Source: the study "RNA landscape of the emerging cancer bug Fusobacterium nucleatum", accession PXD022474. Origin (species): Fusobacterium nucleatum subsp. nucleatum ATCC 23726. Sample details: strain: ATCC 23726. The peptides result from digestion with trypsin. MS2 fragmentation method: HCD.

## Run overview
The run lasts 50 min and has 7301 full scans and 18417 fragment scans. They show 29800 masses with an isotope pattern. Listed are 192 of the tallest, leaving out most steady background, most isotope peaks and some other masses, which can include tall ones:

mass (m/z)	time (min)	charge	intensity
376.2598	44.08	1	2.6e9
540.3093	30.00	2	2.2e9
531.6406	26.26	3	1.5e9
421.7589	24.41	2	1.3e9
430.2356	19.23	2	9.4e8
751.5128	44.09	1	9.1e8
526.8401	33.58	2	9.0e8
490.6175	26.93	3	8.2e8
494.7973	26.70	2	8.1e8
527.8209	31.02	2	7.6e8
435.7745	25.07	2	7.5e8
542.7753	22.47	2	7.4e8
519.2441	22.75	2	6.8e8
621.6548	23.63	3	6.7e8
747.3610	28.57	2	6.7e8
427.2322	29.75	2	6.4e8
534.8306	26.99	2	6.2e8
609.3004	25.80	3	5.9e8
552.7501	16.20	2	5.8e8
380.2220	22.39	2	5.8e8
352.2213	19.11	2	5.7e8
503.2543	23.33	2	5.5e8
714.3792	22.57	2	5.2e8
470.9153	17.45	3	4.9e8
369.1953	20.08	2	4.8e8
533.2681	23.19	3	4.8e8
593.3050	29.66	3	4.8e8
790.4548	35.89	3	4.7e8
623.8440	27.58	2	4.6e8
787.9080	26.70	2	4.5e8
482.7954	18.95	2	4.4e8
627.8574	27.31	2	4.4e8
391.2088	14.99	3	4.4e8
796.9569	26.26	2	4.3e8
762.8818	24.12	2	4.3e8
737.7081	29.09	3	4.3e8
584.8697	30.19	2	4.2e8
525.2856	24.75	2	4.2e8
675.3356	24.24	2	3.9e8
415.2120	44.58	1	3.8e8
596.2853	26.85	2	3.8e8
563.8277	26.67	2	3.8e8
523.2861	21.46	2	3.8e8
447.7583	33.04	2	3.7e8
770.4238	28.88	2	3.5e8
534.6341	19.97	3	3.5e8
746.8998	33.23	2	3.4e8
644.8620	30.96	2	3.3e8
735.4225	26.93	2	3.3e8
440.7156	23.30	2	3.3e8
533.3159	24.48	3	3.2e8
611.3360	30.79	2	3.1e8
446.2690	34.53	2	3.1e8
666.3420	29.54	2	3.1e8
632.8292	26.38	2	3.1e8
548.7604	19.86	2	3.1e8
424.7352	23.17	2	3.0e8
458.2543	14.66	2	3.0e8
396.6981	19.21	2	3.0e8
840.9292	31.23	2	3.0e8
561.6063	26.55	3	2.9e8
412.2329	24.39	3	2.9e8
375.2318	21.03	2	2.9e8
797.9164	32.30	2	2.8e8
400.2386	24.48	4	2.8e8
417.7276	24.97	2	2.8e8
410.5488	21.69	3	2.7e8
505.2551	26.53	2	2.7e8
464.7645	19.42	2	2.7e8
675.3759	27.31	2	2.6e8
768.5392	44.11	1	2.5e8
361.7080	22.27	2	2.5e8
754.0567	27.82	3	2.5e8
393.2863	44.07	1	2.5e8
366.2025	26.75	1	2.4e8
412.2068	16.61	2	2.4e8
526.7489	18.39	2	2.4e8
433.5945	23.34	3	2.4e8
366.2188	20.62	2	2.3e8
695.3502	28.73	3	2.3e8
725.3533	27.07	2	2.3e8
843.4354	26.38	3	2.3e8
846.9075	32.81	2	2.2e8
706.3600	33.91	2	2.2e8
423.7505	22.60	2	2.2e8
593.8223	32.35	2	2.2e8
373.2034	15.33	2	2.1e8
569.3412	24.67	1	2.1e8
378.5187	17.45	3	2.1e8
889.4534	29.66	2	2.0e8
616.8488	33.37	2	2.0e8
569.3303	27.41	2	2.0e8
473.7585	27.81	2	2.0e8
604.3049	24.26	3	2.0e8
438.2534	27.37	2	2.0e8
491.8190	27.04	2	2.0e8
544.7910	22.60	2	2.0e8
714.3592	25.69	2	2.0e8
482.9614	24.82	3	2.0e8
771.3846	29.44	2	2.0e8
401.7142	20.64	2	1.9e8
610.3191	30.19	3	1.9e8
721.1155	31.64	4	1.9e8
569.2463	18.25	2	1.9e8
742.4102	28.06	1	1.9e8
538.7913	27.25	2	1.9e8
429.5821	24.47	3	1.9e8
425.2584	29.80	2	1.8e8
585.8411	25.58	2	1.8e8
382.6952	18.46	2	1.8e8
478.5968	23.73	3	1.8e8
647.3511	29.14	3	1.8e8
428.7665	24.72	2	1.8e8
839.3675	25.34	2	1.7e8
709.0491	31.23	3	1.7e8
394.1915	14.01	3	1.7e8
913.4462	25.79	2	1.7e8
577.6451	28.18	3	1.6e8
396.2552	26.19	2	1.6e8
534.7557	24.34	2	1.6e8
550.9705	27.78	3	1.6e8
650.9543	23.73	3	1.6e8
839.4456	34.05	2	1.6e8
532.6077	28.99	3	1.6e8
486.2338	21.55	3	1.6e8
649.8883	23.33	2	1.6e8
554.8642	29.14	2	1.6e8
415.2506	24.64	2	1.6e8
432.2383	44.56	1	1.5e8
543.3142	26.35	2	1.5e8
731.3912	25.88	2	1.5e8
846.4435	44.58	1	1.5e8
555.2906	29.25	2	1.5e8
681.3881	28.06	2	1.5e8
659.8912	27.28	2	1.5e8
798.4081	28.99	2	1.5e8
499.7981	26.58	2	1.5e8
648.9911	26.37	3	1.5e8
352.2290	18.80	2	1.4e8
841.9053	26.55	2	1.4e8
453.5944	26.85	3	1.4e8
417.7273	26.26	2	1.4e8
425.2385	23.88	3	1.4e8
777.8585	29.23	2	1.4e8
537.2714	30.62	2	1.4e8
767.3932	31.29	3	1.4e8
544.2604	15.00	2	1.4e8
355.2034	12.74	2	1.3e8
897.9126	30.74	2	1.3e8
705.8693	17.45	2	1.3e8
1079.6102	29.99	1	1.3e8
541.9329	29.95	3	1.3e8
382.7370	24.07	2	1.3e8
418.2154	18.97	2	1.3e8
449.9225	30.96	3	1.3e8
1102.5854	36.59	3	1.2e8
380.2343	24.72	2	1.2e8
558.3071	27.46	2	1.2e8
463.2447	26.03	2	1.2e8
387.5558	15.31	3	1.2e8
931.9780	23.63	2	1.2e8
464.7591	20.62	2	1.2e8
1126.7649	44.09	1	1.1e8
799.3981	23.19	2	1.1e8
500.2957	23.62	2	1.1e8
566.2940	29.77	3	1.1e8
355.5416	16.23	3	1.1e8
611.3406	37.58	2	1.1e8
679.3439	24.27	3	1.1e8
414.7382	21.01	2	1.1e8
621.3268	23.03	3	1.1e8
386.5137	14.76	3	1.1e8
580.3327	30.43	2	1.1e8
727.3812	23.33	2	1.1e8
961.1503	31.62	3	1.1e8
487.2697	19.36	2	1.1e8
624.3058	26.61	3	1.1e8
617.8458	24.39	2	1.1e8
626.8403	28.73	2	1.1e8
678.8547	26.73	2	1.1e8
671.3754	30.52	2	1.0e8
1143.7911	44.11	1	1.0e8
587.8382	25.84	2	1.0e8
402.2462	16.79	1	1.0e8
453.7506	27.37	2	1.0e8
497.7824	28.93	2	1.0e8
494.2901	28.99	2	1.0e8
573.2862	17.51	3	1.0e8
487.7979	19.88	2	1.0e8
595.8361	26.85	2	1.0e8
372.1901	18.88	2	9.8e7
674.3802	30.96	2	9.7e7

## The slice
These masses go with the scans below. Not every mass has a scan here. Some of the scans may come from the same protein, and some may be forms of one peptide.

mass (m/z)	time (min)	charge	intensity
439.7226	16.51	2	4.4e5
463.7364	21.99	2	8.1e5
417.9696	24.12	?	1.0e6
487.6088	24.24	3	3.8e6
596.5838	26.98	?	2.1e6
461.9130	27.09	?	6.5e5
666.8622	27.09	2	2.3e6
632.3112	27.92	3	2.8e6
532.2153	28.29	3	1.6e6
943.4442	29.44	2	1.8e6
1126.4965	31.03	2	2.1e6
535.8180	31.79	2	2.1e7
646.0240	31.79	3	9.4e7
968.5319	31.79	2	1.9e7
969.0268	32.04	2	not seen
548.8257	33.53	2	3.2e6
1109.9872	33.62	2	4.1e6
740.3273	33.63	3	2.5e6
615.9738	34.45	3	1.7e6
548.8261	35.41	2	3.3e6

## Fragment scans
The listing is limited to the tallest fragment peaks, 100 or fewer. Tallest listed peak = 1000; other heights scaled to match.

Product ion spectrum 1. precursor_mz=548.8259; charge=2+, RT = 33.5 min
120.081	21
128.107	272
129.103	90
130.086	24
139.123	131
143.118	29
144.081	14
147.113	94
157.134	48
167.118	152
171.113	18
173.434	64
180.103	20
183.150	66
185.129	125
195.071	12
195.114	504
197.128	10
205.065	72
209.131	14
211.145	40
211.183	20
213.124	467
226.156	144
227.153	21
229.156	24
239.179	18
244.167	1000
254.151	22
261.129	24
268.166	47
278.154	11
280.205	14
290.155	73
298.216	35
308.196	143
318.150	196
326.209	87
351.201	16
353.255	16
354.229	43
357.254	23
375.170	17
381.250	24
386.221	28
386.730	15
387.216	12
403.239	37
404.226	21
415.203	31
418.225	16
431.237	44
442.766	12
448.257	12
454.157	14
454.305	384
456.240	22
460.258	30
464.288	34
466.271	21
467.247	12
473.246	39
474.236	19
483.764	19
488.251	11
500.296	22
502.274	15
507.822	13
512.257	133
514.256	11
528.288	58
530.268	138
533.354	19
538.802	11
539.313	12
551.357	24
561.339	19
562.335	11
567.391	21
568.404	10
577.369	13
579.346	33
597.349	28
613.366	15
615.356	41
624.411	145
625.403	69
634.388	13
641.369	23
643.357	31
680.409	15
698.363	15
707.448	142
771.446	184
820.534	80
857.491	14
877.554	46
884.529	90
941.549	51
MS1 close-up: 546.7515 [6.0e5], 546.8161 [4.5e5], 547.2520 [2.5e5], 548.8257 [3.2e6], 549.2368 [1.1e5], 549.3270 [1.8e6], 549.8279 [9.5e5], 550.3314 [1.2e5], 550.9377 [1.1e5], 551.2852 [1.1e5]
Peak labels:
- y1 +K, 147.113
- y2 +P, 244.167
- y3 +I, 357.254
- y4 +P, 454.305
- y5 +I, 567.391
- y6 +G, 624.411
- y7 +M[Oxidation], 771.446
- y7^2, 386.221
- y8 +I, 884.529
- y8^2, 442.766
- y9 +G, 941.549
- b2 +[Acetyl]-IG, 213.124
- b3 +I, 326.209
- b4 +M[Oxidation], 473.246
- b5 +G, 530.268
- b6 +I, 643.357
- y1-H2O, 129.103
- y1-NH3, 130.086
- y2-H2O, 226.156
- y7-CH4SO, 707.448
- y7-CH4SO^2, 354.229
- y8-CH4SO, 820.534
- y9-CH4SO, 877.554
- b2-H2O, 195.114
- b3-H2O, 308.196
- b5-CH4SO, 466.271
- b5-H2O, 512.257
- a1, 128.107
- a2, 185.129
- a3, 298.216
- a5, 502.274
- a6, 615.356
- int GI-CO, 143.118
- int GI, 171.113
- int IP-CO, 183.150
- int M[Oxidation]G, 205.065
- int IP, 211.145
- int IM[Oxidation], 261.129
- int GIP, 268.166
- int GIM[Oxidation], 318.150
- int GIM[Oxidation]G, 375.170
- int GIPI, 381.250
- int M[Oxidation]GIP, 415.203
- int IM[Oxidation]GI, 431.237
Assignment: [Acetyl]-IGIM[Oxidation]GIPIPK
Confidence: probable
Also possible: none in contention
From: Acyl-CoA dehydrogenase, C-terminal domain protein (bcd2, D5RDU9)

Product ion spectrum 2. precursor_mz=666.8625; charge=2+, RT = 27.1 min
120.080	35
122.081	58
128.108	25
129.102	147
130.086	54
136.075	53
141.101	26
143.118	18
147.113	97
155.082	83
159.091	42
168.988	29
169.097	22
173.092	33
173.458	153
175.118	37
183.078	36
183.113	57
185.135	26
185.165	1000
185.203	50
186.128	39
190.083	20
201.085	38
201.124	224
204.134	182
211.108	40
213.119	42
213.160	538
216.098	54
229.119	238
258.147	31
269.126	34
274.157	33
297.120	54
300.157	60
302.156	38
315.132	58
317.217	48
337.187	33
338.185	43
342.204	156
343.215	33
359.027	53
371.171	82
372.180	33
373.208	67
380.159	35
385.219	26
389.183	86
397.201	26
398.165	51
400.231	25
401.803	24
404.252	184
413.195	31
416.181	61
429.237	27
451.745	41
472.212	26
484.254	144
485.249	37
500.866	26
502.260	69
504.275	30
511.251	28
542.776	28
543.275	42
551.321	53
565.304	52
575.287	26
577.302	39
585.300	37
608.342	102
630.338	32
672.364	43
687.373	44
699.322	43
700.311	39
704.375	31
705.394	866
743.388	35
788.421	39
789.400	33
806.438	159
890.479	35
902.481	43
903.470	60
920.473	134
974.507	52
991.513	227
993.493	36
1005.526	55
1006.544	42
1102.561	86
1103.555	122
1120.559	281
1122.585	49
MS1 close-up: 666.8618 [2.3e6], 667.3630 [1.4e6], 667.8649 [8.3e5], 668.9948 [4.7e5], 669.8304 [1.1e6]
Peak labels:
- y1 +K, 147.113
- y2 +G, 204.134
- y3 +I, 317.217
- y4 +S, 404.252
- y5 +F, 551.321
- y6 +G, 608.342
- y7 +P, 705.394
- y8 +T, 806.438
- y9 +N, 920.473
- y10 +A, 991.513
- y11 +E, 1120.559
- b2 +IV, 213.160
- b3 +E, 342.204
- y1-H2O, 129.102
- y1-NH3, 130.086
- y7-H2O, 687.373
- y8-H2O, 788.421
- y8-NH3, 789.400
- y9-H2O, 902.481
- y9-NH3, 903.470
- y9-H2O^2, 451.745
- y10-NH3, 974.507
- y11-H2O, 1102.561
- y11-NH3, 1103.555
- a2, 185.165
- int PG, 155.082
- int EA-CO, 173.092
- int EA-H2O, 183.078
- int SI-H2O, 183.113
- int EA, 201.085
- int SI, 201.124
- int VE-H2O, 211.108
- int NT, 216.098
- int VE, 229.119
- int EAN-H2O, 297.120
- int VEA, 300.157
- int EAN, 315.132
- int PGFS, 389.183
- imm(F), 120.080
Assignment: IVEANTPGFSIGK
Confidence: secure
Also possible: none in contention
From: Acyl-CoA dehydrogenase, C-terminal domain protein (bcd2, D5RDU9)

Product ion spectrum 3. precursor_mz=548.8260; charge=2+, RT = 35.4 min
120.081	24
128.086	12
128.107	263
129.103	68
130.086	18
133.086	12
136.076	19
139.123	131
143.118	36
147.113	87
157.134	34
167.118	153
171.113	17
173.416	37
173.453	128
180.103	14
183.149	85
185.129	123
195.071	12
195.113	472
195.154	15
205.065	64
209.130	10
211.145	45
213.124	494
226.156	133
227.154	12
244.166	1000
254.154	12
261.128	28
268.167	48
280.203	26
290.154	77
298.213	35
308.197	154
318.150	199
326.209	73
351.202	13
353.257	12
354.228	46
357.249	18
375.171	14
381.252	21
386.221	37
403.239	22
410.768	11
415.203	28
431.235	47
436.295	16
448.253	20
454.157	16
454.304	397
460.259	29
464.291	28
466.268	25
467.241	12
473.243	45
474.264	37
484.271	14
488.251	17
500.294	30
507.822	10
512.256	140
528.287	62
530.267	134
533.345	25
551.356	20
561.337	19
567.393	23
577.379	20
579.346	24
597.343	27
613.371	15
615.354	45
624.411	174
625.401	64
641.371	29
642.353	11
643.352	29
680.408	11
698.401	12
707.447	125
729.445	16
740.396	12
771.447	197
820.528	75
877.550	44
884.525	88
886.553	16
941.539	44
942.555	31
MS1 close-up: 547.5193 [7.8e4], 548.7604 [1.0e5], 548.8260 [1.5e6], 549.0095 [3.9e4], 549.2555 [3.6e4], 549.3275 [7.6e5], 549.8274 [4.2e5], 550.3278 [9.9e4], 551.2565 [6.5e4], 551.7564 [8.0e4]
The same precursor as scan 1, but 2 min later. Shared peaks include scan 1's y3, y4, y5, y6, y7, y7^2, y8 and y9.
Peak labels:
- y1 +K, 147.113
- y2 +P, 244.166
- y3 +I, 357.249
- y4 +P, 454.304
- y5 +I, 567.393
- y6 +G, 624.411
- y7 +M[Oxidation], 771.447
- y7^2, 386.221
- y8 +I, 884.525
- y9 +G, 941.539
- b2 +[Acetyl]-IG, 213.124
- b3 +I, 326.209
- b4 +M[Oxidation], 473.243
- b5 +G, 530.267
- b6 +I, 643.352
- b7 +P, 740.396
- y1-H2O, 129.103
- y1-NH3, 130.086
- y2-H2O, 226.156
- y4-H2O, 436.295
- y7-CH4SO, 707.447
- y7-CH4SO^2, 354.228
- y8-CH4SO, 820.528
- y9-CH4SO, 877.550
- b2-H2O, 195.113
- b3-H2O, 308.197
- b5-CH4SO, 466.268
- b5-H2O, 512.256
- a1, 128.107
- a2, 185.129
- a3, 298.213
- a6, 615.354
- int GI-CO, 143.118
- int GI, 171.113
- int IP-CO, 183.149
- int M[Oxidation]G, 205.065
- int IP, 211.145
- int IM[Oxidation], 261.128
- int GIP, 268.167
- int GIM[Oxidation], 318.150
- int GIM[Oxidation]G, 375.171
- int GIPI, 381.252
- int M[Oxidation]GIP, 415.203
- int IM[Oxidation]GI, 431.235
Assignment: [Acetyl]-IGIM[Oxidation]GIPIPK
Confidence: probable
Also possible: none in contention
From: Acyl-CoA dehydrogenase, C-terminal domain protein (bcd2, D5RDU9)

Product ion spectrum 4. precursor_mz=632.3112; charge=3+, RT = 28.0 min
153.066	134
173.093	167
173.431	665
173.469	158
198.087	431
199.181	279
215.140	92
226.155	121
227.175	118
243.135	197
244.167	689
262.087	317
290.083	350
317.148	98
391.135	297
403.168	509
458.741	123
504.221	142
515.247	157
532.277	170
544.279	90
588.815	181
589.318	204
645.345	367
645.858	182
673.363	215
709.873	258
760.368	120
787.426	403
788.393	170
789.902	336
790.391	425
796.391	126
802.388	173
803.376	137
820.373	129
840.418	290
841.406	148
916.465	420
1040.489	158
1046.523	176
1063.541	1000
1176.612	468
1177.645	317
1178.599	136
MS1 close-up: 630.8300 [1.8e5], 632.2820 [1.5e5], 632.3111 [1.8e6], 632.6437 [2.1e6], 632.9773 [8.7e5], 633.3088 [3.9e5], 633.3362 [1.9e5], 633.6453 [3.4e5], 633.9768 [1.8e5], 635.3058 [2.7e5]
Peak labels:
- y2 +PK, 244.167
- y6, 787.426
- y7 +E, 916.465
- y7^2, 458.741
- y8 +F, 1063.541
- y8^2, 532.277
- y9 +I, 1176.612
- y9^2, 588.815
- y10^2 +L, 645.345
- y11^2 +E, 709.873
- y12^2 +C[Carbamidomethyl], 789.902
- y13^2 +T, 840.418
- b4, 317.148
- y2-H2O, 226.155
- y8-NH3, 1046.523
- b3-H2O, 198.087
- int AT, 173.093
- int LI-CO, 199.181
- int EL-CO, 215.140
- int LI, 227.175
- int EL, 243.135
- int TC[Carbamidomethyl], 262.087
- int C[Carbamidomethyl]E, 290.083
- int C[Carbamidomethyl]EL, 403.168
- y9^2+i, 589.318
Assignment: GSATC[Carbamidomethyl]ELIFENC[Carbamidomethyl]RIPK
Confidence: secure
Also possible: none in contention
From: Acyl-CoA dehydrogenase, C-terminal domain protein (bcd2, D5RDU9)

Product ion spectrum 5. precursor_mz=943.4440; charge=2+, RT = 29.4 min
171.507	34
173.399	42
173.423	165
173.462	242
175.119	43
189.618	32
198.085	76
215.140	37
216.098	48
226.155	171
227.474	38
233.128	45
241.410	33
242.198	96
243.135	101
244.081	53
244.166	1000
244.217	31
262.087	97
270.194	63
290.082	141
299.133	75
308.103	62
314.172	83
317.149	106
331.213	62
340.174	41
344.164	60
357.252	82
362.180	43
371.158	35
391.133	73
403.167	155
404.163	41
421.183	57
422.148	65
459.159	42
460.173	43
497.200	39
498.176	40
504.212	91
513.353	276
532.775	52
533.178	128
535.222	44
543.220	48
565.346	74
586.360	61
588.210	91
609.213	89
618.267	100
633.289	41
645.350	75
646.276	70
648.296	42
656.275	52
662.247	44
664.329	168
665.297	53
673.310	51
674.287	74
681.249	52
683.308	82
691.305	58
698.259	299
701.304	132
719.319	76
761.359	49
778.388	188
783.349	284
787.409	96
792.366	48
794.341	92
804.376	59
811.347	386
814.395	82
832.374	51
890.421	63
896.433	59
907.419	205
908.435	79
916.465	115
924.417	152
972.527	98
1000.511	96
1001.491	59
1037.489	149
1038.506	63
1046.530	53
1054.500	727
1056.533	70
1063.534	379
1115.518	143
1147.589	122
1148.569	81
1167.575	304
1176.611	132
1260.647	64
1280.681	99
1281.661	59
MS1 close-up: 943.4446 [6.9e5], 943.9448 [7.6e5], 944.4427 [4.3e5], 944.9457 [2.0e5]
Against scan 4, the neutral mass is about 9.04 Da lighter. Recurring here: that scan's b4 and y2. Moved by the same mass: scan 4's y6 to 778.388, y7 to 907.419, y8 to 1054.500, y9 to 1167.575.
Peak labels:
- y2 +PK, 244.166
- y3 +I, 357.252
- y4 +R, 513.353
- y6 +NC[Trioxidation], 778.388
- y7 +E, 907.419
- y8 +F, 1054.500
- y9 +I, 1167.575
- y10 +L, 1280.681
- b3 +GSA, 216.098
- b4 +T, 317.149
- b8, 832.374
- y2-H2O, 226.155
- y6-NH3, 761.359
- y7-NH3, 890.421
- y8-NH3, 1037.489
- b3-H2O, 198.085
- b4-H2O, 299.133
- b5-H2O, 459.159
- b6-H2O, 588.210
- b7-H2O, 701.304
- int C[Carbamidomethyl]EL, 403.167
- int NC[Trioxidation]R, 422.148
- int TC[Carbamidomethyl]EL, 504.212
Assignment: GSATC[Carbamidomethyl]ELIFENC[Trioxidation]RIPK
Confidence: probable
Also possible: none in contention
From: Acyl-CoA dehydrogenase, C-terminal domain protein (bcd2, D5RDU9)

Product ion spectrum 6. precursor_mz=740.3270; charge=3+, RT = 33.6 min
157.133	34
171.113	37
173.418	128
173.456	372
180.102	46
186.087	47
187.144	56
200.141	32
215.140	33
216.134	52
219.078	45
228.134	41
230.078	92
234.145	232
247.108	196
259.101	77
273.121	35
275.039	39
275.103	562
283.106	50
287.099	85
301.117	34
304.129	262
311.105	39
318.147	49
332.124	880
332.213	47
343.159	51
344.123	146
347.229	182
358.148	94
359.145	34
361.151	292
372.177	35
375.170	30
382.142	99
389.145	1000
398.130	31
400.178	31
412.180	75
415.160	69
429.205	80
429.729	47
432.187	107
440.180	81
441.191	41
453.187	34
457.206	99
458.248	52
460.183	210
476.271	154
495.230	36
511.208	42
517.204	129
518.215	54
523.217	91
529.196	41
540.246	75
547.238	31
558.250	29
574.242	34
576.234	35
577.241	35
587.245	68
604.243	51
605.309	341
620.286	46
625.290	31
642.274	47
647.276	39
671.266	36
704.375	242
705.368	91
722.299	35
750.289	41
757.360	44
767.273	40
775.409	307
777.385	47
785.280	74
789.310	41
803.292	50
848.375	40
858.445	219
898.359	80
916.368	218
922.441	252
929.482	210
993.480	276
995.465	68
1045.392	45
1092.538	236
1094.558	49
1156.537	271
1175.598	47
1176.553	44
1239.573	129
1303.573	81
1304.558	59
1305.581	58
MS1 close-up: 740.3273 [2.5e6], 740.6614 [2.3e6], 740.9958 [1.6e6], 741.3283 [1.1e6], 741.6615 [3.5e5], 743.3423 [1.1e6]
Peak labels:
- y2 +SK, 234.145
- y3 +L, 347.229
- y4 +E, 476.271
- y5 +E, 605.309
- y6 +V, 704.375
- y7 +A, 775.409
- y8 +M[Oxidation], 922.441
- y9 +A, 993.480
- y10 +Y, 1156.537
- y11 +M[Oxidation], 1303.573
- b2 +[Gln->pyro-Glu]-QY, 275.103
- b3 +G, 332.124
- b4 +G, 389.145
- b5 +A, 460.183
- b6 +G, 517.204
- b9 +GDN, 803.292
- b10 +L, 916.368
- y2-H2O, 216.134
- y13-NH3^2, 757.360
- b9-H2O, 785.280
- b10-H2O, 898.359
- b11-H2O, 1045.392
- a2, 247.108
- a3, 304.129
- a4, 361.151
- a5, 432.187
- int AV, 171.113
- int GGA, 186.087
- int AM[Oxidation], 219.078
- int NL, 228.134
- int DN, 230.078
- int GDN, 287.099
- int M[Oxidation]Y, 311.105
- int M[Oxidation]AV, 318.147
- int DNL, 343.159
- int EEL, 372.177
- int NLM[Oxidation], 375.170
- int M[Oxidation]YA, 382.142
- int GDNL, 400.178
Assignment: [Gln->pyro-Glu]-QYGGAGGDNLM[Oxidation]YAM[Oxidation]AVEELSK
Confidence: secure
Also possible: none in contention
From: Acyl-CoA dehydrogenase, C-terminal domain protein (bcd2, D5RDU9)

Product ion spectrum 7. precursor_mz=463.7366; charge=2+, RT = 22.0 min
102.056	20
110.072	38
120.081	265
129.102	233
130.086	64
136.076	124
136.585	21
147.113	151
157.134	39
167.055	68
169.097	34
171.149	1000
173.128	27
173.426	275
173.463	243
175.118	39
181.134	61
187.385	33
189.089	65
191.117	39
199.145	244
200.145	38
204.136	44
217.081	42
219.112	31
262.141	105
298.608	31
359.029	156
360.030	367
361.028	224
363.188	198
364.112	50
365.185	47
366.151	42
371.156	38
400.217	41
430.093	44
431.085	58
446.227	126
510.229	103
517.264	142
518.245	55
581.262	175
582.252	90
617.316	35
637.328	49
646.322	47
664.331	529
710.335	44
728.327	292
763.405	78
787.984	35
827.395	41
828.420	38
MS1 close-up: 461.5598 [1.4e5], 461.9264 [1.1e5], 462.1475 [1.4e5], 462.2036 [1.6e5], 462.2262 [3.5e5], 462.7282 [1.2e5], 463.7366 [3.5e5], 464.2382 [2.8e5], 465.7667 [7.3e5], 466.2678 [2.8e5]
Peak labels:
- y1 +K, 147.113
- y2 +D, 262.141
- y3 +T, 363.188
- y4 +M[Oxidation], 510.229
- y5 +A, 581.262
- y6 +F, 728.327
- y7 +V, 827.395
- b2 +VV, 199.145
- y1-H2O, 129.102
- y1-NH3, 130.086
- y4-CH4SO, 446.227
- y5-CH4SO, 517.264
- y6-CH4SO, 664.331
- y7-CH4SO, 763.405
- b2-H2O, 181.134
- a2, 171.149
- int TD-CO, 189.089
- int FA-CO, 191.117
- int TD, 217.081
- int FA, 219.112
- int FAM[Oxidation], 366.151
- imm(F), 120.081
Assignment: VVFAM[Oxidation]TDK
Confidence: secure
Also possible: none in contention
From: Acyl-CoA dehydrogenase, C-terminal domain protein (bcd2, D5RDU9)

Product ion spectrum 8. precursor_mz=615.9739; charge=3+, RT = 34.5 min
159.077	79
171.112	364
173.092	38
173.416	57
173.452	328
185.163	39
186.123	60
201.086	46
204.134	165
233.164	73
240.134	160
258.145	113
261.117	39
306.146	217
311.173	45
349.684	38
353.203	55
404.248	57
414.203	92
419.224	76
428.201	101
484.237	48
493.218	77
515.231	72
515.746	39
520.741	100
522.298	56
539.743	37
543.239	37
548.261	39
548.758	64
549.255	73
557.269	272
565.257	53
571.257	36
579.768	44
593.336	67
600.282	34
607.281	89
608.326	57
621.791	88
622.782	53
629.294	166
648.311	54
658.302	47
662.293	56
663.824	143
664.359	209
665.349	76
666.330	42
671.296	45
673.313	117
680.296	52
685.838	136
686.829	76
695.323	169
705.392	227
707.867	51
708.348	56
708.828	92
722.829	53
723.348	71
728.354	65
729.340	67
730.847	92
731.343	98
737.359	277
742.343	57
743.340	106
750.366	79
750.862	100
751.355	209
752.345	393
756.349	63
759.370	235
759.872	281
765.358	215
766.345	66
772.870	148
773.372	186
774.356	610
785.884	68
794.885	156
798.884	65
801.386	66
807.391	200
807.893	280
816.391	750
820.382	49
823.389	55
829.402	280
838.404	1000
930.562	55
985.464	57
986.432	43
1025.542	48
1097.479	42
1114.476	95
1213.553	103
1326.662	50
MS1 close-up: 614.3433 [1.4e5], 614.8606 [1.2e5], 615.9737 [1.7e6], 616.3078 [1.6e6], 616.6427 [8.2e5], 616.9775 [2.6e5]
Relative to scan 2, this peptide measures about 513.19 Da heavier. The peaks in common include scan 2's y2, y4 and y7.
Peak labels:
- y2 +GK, 204.134
- y4 +SI, 404.248
- y7 +PGF, 705.392
- y7^2, 353.203
- y11^2, 579.768
- y12^2 +V, 629.294
- y13^2 +I, 685.838
- y14^2 +F, 759.370
- y15^2 +A, 794.885
- y16^2 +S, 838.404
- b2 +GI, 171.112
- b3 +S, 258.145
- y2-H2O, 186.123
- y11-NH3^2, 571.257
- y14-H2O^2, 750.366
- y14-NH3^2, 750.862
- y15-H2O^2, 785.884
- y16-H2O^2, 829.402
- b3-H2O, 240.134
- b4-H2O, 311.173
- int SAF, 306.146
- y14^2+i, 759.872
Assignment: GISAFIVEANTPGFSIGK + a calcium ion in place of two protons (+37.947 Da) (site open)
Confidence: probable
Also possible: none in contention
From: Acyl-CoA dehydrogenase, C-terminal domain protein (bcd2, D5RDU9)

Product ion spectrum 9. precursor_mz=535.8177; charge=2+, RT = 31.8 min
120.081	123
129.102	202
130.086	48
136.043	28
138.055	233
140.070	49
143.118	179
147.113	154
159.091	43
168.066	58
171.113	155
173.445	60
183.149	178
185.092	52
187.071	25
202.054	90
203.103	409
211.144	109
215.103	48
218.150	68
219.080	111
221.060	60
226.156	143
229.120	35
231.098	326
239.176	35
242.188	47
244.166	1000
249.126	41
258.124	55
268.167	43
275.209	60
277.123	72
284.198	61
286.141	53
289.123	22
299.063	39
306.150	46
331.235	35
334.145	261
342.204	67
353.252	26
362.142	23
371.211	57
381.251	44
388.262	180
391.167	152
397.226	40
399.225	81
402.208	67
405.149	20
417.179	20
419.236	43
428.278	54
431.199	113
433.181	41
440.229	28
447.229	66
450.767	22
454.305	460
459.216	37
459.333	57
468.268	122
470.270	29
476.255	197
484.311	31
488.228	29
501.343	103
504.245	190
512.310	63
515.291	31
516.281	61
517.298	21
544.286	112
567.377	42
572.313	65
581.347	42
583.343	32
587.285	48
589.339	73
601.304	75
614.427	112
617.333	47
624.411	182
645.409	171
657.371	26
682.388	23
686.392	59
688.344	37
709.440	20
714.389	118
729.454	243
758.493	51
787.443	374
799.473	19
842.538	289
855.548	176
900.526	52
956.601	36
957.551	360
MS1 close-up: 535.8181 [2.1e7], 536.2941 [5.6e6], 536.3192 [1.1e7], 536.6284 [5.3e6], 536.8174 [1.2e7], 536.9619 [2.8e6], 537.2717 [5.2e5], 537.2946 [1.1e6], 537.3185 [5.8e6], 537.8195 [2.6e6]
Relative to scan 1, the neutral mass is about 26.02 Da lighter. The peaks in common include that scan's y1, y2, y4 and y6. Shifted by that mass: that scan's b4 to 447.229, b5 to 504.245, b6 to 617.333.
Peak labels:
- y1 +K, 147.113
- y2 +P, 244.166
- y4 +PI, 454.305
- y6 +GI, 624.411
- y7 +M[Dioxidation], 787.443
- y8 +I, 900.526
- y8^2, 450.767
- y9 +G, 957.551
- b2 +IG, 171.113
- b3 +I, 284.198
- b4 +M[Dioxidation], 447.229
- b5 +G, 504.245
- b6 +I, 617.333
- b7 +P, 714.389
- y1-H2O, 129.102
- y1-NH3, 130.086
- y2-H2O, 226.156
- a2, 143.118
- a4, 419.236
- a5, 476.255
- a6, 589.339
- a7, 686.392
- int GIP, 268.167
- int GIM[Dioxidation], 334.145
- int GIPI, 381.251
- int GIM[Dioxidation]G, 391.167
- int M[Dioxidation]GIP, 431.199
Assignment: IGIM[Dioxidation]GIPIPK
Confidence: probable
Also possible: none in contention
From: Acyl-CoA dehydrogenase, C-terminal domain protein (bcd2, D5RDU9)

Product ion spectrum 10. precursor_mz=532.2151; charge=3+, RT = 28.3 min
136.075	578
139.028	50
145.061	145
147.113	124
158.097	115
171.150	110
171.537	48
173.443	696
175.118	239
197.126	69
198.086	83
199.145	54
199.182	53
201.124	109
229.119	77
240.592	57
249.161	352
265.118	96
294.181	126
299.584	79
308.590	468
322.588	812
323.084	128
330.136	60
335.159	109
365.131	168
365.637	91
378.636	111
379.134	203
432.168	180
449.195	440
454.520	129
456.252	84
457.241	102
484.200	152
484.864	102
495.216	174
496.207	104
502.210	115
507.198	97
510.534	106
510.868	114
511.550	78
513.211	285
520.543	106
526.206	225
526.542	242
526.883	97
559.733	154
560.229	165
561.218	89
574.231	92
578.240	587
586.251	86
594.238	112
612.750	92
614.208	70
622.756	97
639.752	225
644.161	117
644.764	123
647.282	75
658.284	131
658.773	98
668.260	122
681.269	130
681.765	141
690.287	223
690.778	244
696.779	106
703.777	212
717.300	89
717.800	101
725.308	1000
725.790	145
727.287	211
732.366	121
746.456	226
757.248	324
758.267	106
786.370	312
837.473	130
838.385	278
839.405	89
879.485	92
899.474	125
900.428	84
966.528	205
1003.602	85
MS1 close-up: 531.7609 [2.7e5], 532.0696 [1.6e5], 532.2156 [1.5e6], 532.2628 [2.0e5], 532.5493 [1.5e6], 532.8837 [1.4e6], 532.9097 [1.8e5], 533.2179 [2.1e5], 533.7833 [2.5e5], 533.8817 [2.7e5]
Compared with scan 4, the neutral mass is about 300.29 Da lighter. Moved by the same mass, divided by the ion's charge: that scan's y11^2 to 559.733 (y8^2 here), y12^2 to 639.752 (y9^2 here), y13^2 to 690.287 (y10^2 here).
Peak labels:
- y1 +R, 175.118
- y3 +NC[Carbamidomethyl], 449.195
- y4 +E, 578.240
- y5 +F, 725.308
- y6 +I, 838.385
- y8^2 +E[Cation:Ca]L, 559.733
- y9^2 +C[Carbamidomethyl], 639.752
- y10^2 +T, 690.287
- y11^2 +A, 725.790
- y11^3, 484.200
- b2 +GS, 145.061
- b6, 644.161
- b7 +L, 757.248
- y3-NH3, 432.168
- y4-H2O, 560.229
- y4-NH3, 561.218
- y10-H2O^2, 681.269
- y10-NH3^2, 681.765
- b3-H2O, 198.086
- prec-H2O^3, 526.206
- prec-NH3^3, 526.542
Assignment: GSATC[Carbamidomethyl]ELIFENC[Carbamidomethyl]R plus a calcium ion in place of two protons (+37.947 Da), site not determined
Confidence: probable
Also possible: none in contention
From: Acyl-CoA dehydrogenase, C-terminal domain protein (bcd2, D5RDU9)

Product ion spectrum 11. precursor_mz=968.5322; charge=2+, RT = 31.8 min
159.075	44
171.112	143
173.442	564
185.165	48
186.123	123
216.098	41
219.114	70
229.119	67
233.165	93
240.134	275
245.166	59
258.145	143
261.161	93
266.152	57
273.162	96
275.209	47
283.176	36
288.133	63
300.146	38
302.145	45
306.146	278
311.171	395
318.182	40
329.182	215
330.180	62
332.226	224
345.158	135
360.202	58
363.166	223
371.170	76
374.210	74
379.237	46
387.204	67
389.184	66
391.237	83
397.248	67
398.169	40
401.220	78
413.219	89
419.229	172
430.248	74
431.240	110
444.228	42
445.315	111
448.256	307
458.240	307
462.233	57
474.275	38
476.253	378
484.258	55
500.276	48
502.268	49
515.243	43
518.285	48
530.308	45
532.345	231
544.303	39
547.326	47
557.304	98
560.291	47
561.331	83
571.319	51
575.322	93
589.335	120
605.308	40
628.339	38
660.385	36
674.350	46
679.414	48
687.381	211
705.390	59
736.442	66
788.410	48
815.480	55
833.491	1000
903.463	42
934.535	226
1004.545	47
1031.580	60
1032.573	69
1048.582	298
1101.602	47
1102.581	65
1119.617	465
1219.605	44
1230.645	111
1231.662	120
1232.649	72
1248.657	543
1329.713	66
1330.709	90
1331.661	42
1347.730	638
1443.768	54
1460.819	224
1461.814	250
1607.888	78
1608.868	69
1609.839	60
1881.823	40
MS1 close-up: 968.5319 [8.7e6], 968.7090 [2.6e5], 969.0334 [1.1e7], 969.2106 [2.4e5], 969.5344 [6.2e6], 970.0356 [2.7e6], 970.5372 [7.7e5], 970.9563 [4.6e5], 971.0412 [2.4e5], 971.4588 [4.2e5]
Peak labels:
- y2 +KK, 275.209
- y3 +G, 332.226
- y4 +I, 445.315
- y5 +S, 532.345
- y6 +F, 679.414
- y7 +G, 736.442
- y8 +P, 833.491
- y9 +T, 934.535
- y10 +N, 1048.582
- y11 +A, 1119.617
- y12 +E, 1248.657
- y13 +V, 1347.730
- y14 +I, 1460.819
- y15 +F, 1607.888
- b2 +GI, 171.112
- b3 +S, 258.145
- b4 +A, 329.182
- b5 +F, 476.253
- b6 +I, 589.335
- y8-H2O, 815.480
- y11-H2O, 1101.602
- y11-NH3, 1102.581
- y12-H2O, 1230.645
- y13-H2O, 1329.713
- y13-NH3, 1330.709
- b3-H2O, 240.134
- b4-H2O, 311.171
- b5-H2O, 458.240
- b6-H2O, 571.319
- a5, 448.256
- int SA, 159.075
- int GK, 186.123
- int NT, 216.098
- int AF, 219.114
- int VE, 229.119
- int FI-CO, 233.165
- int FI, 261.161
- int SAF-H2O, 288.133
- int SAF, 306.146
- int PGFS, 389.184
- int ISAF, 419.229
- int PGFSI, 502.268
- y14+i, 1461.814
Assignment: GISAFIVEANTPGFSIGKK
Confidence: secure
Also possible: none in contention
From: Acyl-CoA dehydrogenase, C-terminal domain protein (bcd2, D5RDU9)

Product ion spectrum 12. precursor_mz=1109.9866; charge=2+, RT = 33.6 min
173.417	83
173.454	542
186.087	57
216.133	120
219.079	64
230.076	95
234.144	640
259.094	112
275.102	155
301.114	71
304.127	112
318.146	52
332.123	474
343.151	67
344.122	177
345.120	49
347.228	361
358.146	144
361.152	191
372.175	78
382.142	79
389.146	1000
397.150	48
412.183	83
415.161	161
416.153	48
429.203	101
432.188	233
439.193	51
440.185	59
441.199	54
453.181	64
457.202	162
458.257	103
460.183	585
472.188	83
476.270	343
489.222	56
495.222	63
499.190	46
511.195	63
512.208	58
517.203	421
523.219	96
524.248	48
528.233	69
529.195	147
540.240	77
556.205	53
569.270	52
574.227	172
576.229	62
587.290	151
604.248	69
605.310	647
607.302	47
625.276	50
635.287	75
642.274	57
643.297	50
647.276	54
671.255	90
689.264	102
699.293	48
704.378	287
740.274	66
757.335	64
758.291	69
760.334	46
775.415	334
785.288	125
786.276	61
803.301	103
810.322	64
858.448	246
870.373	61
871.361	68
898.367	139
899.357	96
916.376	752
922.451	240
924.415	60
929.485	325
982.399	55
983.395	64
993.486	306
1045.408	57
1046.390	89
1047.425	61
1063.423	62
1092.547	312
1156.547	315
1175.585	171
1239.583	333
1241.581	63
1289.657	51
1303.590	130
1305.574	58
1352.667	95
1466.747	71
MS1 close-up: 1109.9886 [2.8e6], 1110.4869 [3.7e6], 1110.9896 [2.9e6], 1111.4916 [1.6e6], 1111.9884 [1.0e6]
The same neutral mass as scan 6, in a different charge state and at about the same time. The peaks in common include scan 6's y4, y5, y6, y7, y8, y9, y10 and y11.
Peak labels:
- y2 +SK, 234.144
- y3 +L, 347.228
- y4 +E, 476.270
- y5 +E, 605.310
- y6 +V, 704.378
- y7 +A, 775.415
- y8 +M[Oxidation], 922.451
- y9 +A, 993.486
- y10 +Y, 1156.547
- y11 +M[Oxidation], 1303.590
- b2 +[Gln->pyro-Glu]-QY, 275.102
- b3 +G, 332.123
- b4 +G, 389.146
- b5 +A, 460.183
- b6 +G, 517.203
- b7 +G, 574.227
- b8 +D, 689.264
- b9 +N, 803.301
- b10 +L, 916.376
- b11 +M[Oxidation], 1063.423
- y2-H2O, 216.133
- y4-H2O, 458.257
- y10-CH4SO, 1092.547
- y11-CH4SO, 1239.583
- y11-H2O^2, 643.297
- y12-CH4SO, 1352.667
- y13-NH3^2, 757.335
- b6-H2O, 499.190
- b7-H2O, 556.205
- b9-H2O, 785.288
- b9-NH3, 786.276
- b10-H2O, 898.367
- b10-NH3, 899.357
- b11-H2O, 1045.408
- b11-NH3, 1046.390
- a3, 304.127
- a4, 361.152
- a5, 432.188
- int GGA, 186.087
- int AM[Oxidation], 219.079
- int DN, 230.076
- int EE, 259.094
- int AGGD, 301.114
- int M[Oxidation]AV, 318.146
- int GGDN, 344.122
- int EEL, 372.175
- int M[Oxidation]YA, 382.142
- int YAM[Oxidation]A, 453.181
- int LM[Oxidation]YA, 495.222
Assignment: [Gln->pyro-Glu]-QYGGAGGDNLM[Oxidation]YAM[Oxidation]AVEELSK
Confidence: secure
Also possible: none in contention
From: Acyl-CoA dehydrogenase, C-terminal domain protein (bcd2, D5RDU9)

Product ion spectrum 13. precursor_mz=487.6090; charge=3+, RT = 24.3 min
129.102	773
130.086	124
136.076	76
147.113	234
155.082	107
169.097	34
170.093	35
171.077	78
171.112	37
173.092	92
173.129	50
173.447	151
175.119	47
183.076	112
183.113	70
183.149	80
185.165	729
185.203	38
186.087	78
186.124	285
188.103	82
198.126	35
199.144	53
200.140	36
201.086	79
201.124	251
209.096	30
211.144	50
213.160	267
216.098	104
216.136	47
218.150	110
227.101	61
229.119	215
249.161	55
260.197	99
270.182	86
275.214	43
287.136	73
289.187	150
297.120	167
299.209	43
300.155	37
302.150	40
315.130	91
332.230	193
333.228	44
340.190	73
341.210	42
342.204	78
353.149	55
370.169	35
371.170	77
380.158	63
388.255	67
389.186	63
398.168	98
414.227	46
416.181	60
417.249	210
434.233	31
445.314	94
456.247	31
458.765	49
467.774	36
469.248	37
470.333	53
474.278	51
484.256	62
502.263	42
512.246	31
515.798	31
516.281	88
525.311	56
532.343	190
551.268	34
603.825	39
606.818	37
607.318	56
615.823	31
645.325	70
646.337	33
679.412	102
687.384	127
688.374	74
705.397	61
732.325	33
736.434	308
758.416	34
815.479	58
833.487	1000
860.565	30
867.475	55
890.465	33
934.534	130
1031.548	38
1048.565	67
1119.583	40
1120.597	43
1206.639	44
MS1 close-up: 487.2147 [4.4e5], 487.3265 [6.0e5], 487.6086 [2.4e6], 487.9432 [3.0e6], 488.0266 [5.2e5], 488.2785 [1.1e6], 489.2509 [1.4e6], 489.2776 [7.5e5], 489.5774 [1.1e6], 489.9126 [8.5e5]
Relative to scan 2, the neutral mass is about 128.09 Da heavier. Shared peaks include that scan's b2, b3 and y1. Shifted by that mass: scan 2's y2 to 332.230 (y3 here), y3 to 445.314 (y4 here), y4 to 532.343 (y5 here), y5 to 679.412 (y6 here), y6 to 736.434 (y7 here).
Peak labels:
- y1 +K, 147.113
- y3 +GK, 332.230
- y4 +I, 445.314
- y5 +S, 532.343
- y6 +F, 679.412
- y7 +G, 736.434
- y8 +P, 833.487
- y8^2, 417.249
- y9 +T, 934.534
- y9^2, 467.774
- y10 +N, 1048.565
- b2 +IV, 213.160
- b3 +E, 342.204
- y1-H2O, 129.102
- y1-NH3, 130.086
- y8-H2O, 815.479
- y9-H2O^2, 458.765
- y10-NH3, 1031.548
- y10-NH3^2, 516.281
- y12-H2O^2, 615.823
- a2, 185.165
- int ANT, 287.136
- int EAN-H2O, 297.120
- int IGK, 299.209
- int VEA, 300.155
- int PGF, 302.150
- int EAN, 315.130
- int NTPG, 370.169
- int PGFSI, 502.263
Assignment: IVEANTPGFSIGKK
Confidence: secure
Also possible: none in contention
From: Acyl-CoA dehydrogenase, C-terminal domain protein (bcd2, D5RDU9)

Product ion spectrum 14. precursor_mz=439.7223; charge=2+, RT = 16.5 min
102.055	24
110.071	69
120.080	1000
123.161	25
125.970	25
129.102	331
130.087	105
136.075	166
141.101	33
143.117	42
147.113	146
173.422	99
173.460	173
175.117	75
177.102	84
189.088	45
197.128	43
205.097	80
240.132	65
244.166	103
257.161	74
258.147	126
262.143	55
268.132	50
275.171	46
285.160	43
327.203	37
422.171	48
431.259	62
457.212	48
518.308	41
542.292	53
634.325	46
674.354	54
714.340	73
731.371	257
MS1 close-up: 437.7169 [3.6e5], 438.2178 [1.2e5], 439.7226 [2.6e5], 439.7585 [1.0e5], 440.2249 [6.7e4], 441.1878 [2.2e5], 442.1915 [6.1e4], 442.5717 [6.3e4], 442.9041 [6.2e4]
Peak labels:
- y1 +K, 147.113
- y2 +Q, 275.171
- y3 +K[Formyl], 431.259
- y5 +NE, 674.354
- y6 +G, 731.371
- b2 +FG, 205.097
- y1-H2O, 129.102
- y1-NH3, 130.087
- y2-H2O, 257.161
- y2-NH3, 258.147
- y4-H2O, 542.292
- y6-NH3, 714.340
- a2, 177.102
- imm(E), 102.055
- imm(F), 120.080
Assignment: FGNEK[Formyl]QK
Confidence: probable
Also possible: none in contention
From: Acyl-CoA dehydrogenase, C-terminal domain protein (bcd2, D5RDU9)

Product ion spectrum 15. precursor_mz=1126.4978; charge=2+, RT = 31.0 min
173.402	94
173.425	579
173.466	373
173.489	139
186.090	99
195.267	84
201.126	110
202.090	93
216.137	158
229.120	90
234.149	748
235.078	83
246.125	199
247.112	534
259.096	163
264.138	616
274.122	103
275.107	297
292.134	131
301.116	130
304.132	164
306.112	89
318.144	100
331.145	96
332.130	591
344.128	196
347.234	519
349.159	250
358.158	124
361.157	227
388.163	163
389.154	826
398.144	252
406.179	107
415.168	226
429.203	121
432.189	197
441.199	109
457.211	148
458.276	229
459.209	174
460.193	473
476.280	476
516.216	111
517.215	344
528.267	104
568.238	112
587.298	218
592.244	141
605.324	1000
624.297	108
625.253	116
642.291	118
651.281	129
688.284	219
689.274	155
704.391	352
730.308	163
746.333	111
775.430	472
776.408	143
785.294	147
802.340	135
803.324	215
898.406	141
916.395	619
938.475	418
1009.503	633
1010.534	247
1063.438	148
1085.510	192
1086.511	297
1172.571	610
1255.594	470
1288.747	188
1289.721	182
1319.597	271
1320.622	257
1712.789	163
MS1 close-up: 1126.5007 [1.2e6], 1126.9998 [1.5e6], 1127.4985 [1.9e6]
Against scan 6, the neutral mass is about 33.02 Da heavier. The peaks in common include scan 6's y2, y3, y4 and y6.
Peak labels:
- y2 +SK, 234.149
- y3 +L, 347.234
- y4 +E, 476.280
- y5 +E, 605.324
- y6 +V, 704.391
- y7 +A, 775.430
- y8 +M[Dioxidation], 938.475
- y9 +A, 1009.503
- y10 +Y, 1172.571
- y11 +M[Oxidation], 1319.597
- b2 +QY, 292.134
- b3 +G, 349.159
- b4 +G, 406.179
- y2-H2O, 216.137
- b2-H2O, 274.122
- b2-NH3, 275.107
- b3-H2O, 331.145
- b3-NH3, 332.130
- b4-H2O, 388.163
- b4-NH3, 389.154
- b5-H2O, 459.209
- b5-NH3, 460.193
- b6-NH3, 517.215
- b8-H2O, 688.284
- b10-NH3, 916.395
- b11-NH3, 1063.438
- a2, 264.138
- int GGA, 186.090
- int LS, 201.126
- int VE, 229.120
- int AM[Dioxidation], 235.078
- int EE, 259.096
- int GGDN, 344.128
- int YAM[Dioxidation], 398.144
- int AVEE, 429.203
Assignment: QYGGAGGDNLM[Oxidation]YAM[Dioxidation]AVEELSK
Confidence: probable
Also possible: none in contention
From: Acyl-CoA dehydrogenase, C-terminal domain protein (bcd2, D5RDU9)

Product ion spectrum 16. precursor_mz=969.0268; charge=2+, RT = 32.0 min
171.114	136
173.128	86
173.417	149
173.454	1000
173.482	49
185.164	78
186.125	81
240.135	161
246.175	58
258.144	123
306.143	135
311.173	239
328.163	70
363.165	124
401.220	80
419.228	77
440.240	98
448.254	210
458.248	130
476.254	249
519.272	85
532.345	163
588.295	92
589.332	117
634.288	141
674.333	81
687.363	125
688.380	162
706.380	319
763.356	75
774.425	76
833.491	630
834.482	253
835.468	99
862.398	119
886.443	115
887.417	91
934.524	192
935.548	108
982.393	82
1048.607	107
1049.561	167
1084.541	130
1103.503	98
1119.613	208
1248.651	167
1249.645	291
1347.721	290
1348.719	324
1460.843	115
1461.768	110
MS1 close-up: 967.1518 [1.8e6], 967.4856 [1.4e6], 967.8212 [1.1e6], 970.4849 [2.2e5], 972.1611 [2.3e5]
Compared with scan 11, the neutral mass is about 0.99 Da heavier. Shared peaks include that scan's b2, b3, b5, b6, y5, y8 and y9. Moved by the same mass: scan 11's y10 to 1049.561, y12 to 1249.645, y13 to 1348.719.
Peak labels:
- y5, 532.345
- y8 +PGF, 833.491
- y9 +T, 934.524
- y10 +N[Deamidated], 1049.561
- y12 +EA, 1249.645
- y13 +V, 1348.719
- y14 +I, 1461.768
- b2 +GI, 171.114
- b3 +S, 258.144
- b5 +AF, 476.254
- b6 +I, 589.332
- b3-H2O, 240.135
- b4-H2O, 311.173
- b5-H2O, 458.248
- a5, 448.254
- int SAF, 306.143
- int ISAF, 419.228
Assignment: GISAFIVEAN[Deamidated]TPGFSIGKK
Confidence: favoured
Also possible: GISAFIVEANTPGFSIGKK picked at isotope +1 [outside chance]
A deamidated peptide is hard to tell from a heavier isotope of the unmodified one.
From: Acyl-CoA dehydrogenase, C-terminal domain protein (bcd2, D5RDU9)

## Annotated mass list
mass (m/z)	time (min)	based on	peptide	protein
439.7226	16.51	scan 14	FGNEK[Formyl]QK	bcd2
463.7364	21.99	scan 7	VVFAM[Oxidation]TDK	bcd2
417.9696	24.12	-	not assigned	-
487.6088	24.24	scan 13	IVEANTPGFSIGKK	bcd2
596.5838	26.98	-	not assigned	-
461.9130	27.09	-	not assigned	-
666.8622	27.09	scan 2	IVEANTPGFSIGK	bcd2
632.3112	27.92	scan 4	GSATC[Carbamidomethyl]ELIFENC[Carbamidomethyl]RIPK	bcd2
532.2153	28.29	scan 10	GSATC[Carbamidomethyl]ELIFENC[Carbamidomethyl]R + a calcium ion in place of two protons (+37.947 Da) (site open)	bcd2
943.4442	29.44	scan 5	GSATC[Carbamidomethyl]ELIFENC[Trioxidation]RIPK	bcd2
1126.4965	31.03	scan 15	QYGGAGGDNLM[Oxidation]YAM[Dioxidation]AVEELSK	bcd2
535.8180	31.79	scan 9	IGIM[Dioxidation]GIPIPK	bcd2
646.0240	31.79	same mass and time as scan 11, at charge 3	GISAFIVEANTPGFSIGKK	bcd2
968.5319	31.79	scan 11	GISAFIVEANTPGFSIGKK	bcd2
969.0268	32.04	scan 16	GISAFIVEAN[Deamidated]TPGFSIGKK (uncertain)	bcd2
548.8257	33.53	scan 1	[Acetyl]-IGIM[Oxidation]GIPIPK	bcd2
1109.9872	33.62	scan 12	[Gln->pyro-Glu]-QYGGAGGDNLM[Oxidation]YAM[Oxidation]AVEELSK	bcd2
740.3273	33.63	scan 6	[Gln->pyro-Glu]-QYGGAGGDNLM[Oxidation]YAM[Oxidation]AVEELSK	bcd2
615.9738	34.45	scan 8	GISAFIVEANTPGFSIGK with a calcium ion in place of two protons (+37.947 Da); the site is not settled	bcd2
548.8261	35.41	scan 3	[Acetyl]-IGIM[Oxidation]GIPIPK	bcd2

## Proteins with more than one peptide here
- Scans 1, 2, 3, 4, 5, 6, 7, 8, 9, 10, 11, 12, 13, 14, 15 and 16: 10 peptides of Acyl-CoA dehydrogenase, C-terminal domain protein (bcd2, D5RDU9). These scans cover residues 48-78, 101-107, 169-176, 182-200 and 208-223 of its 381 residues.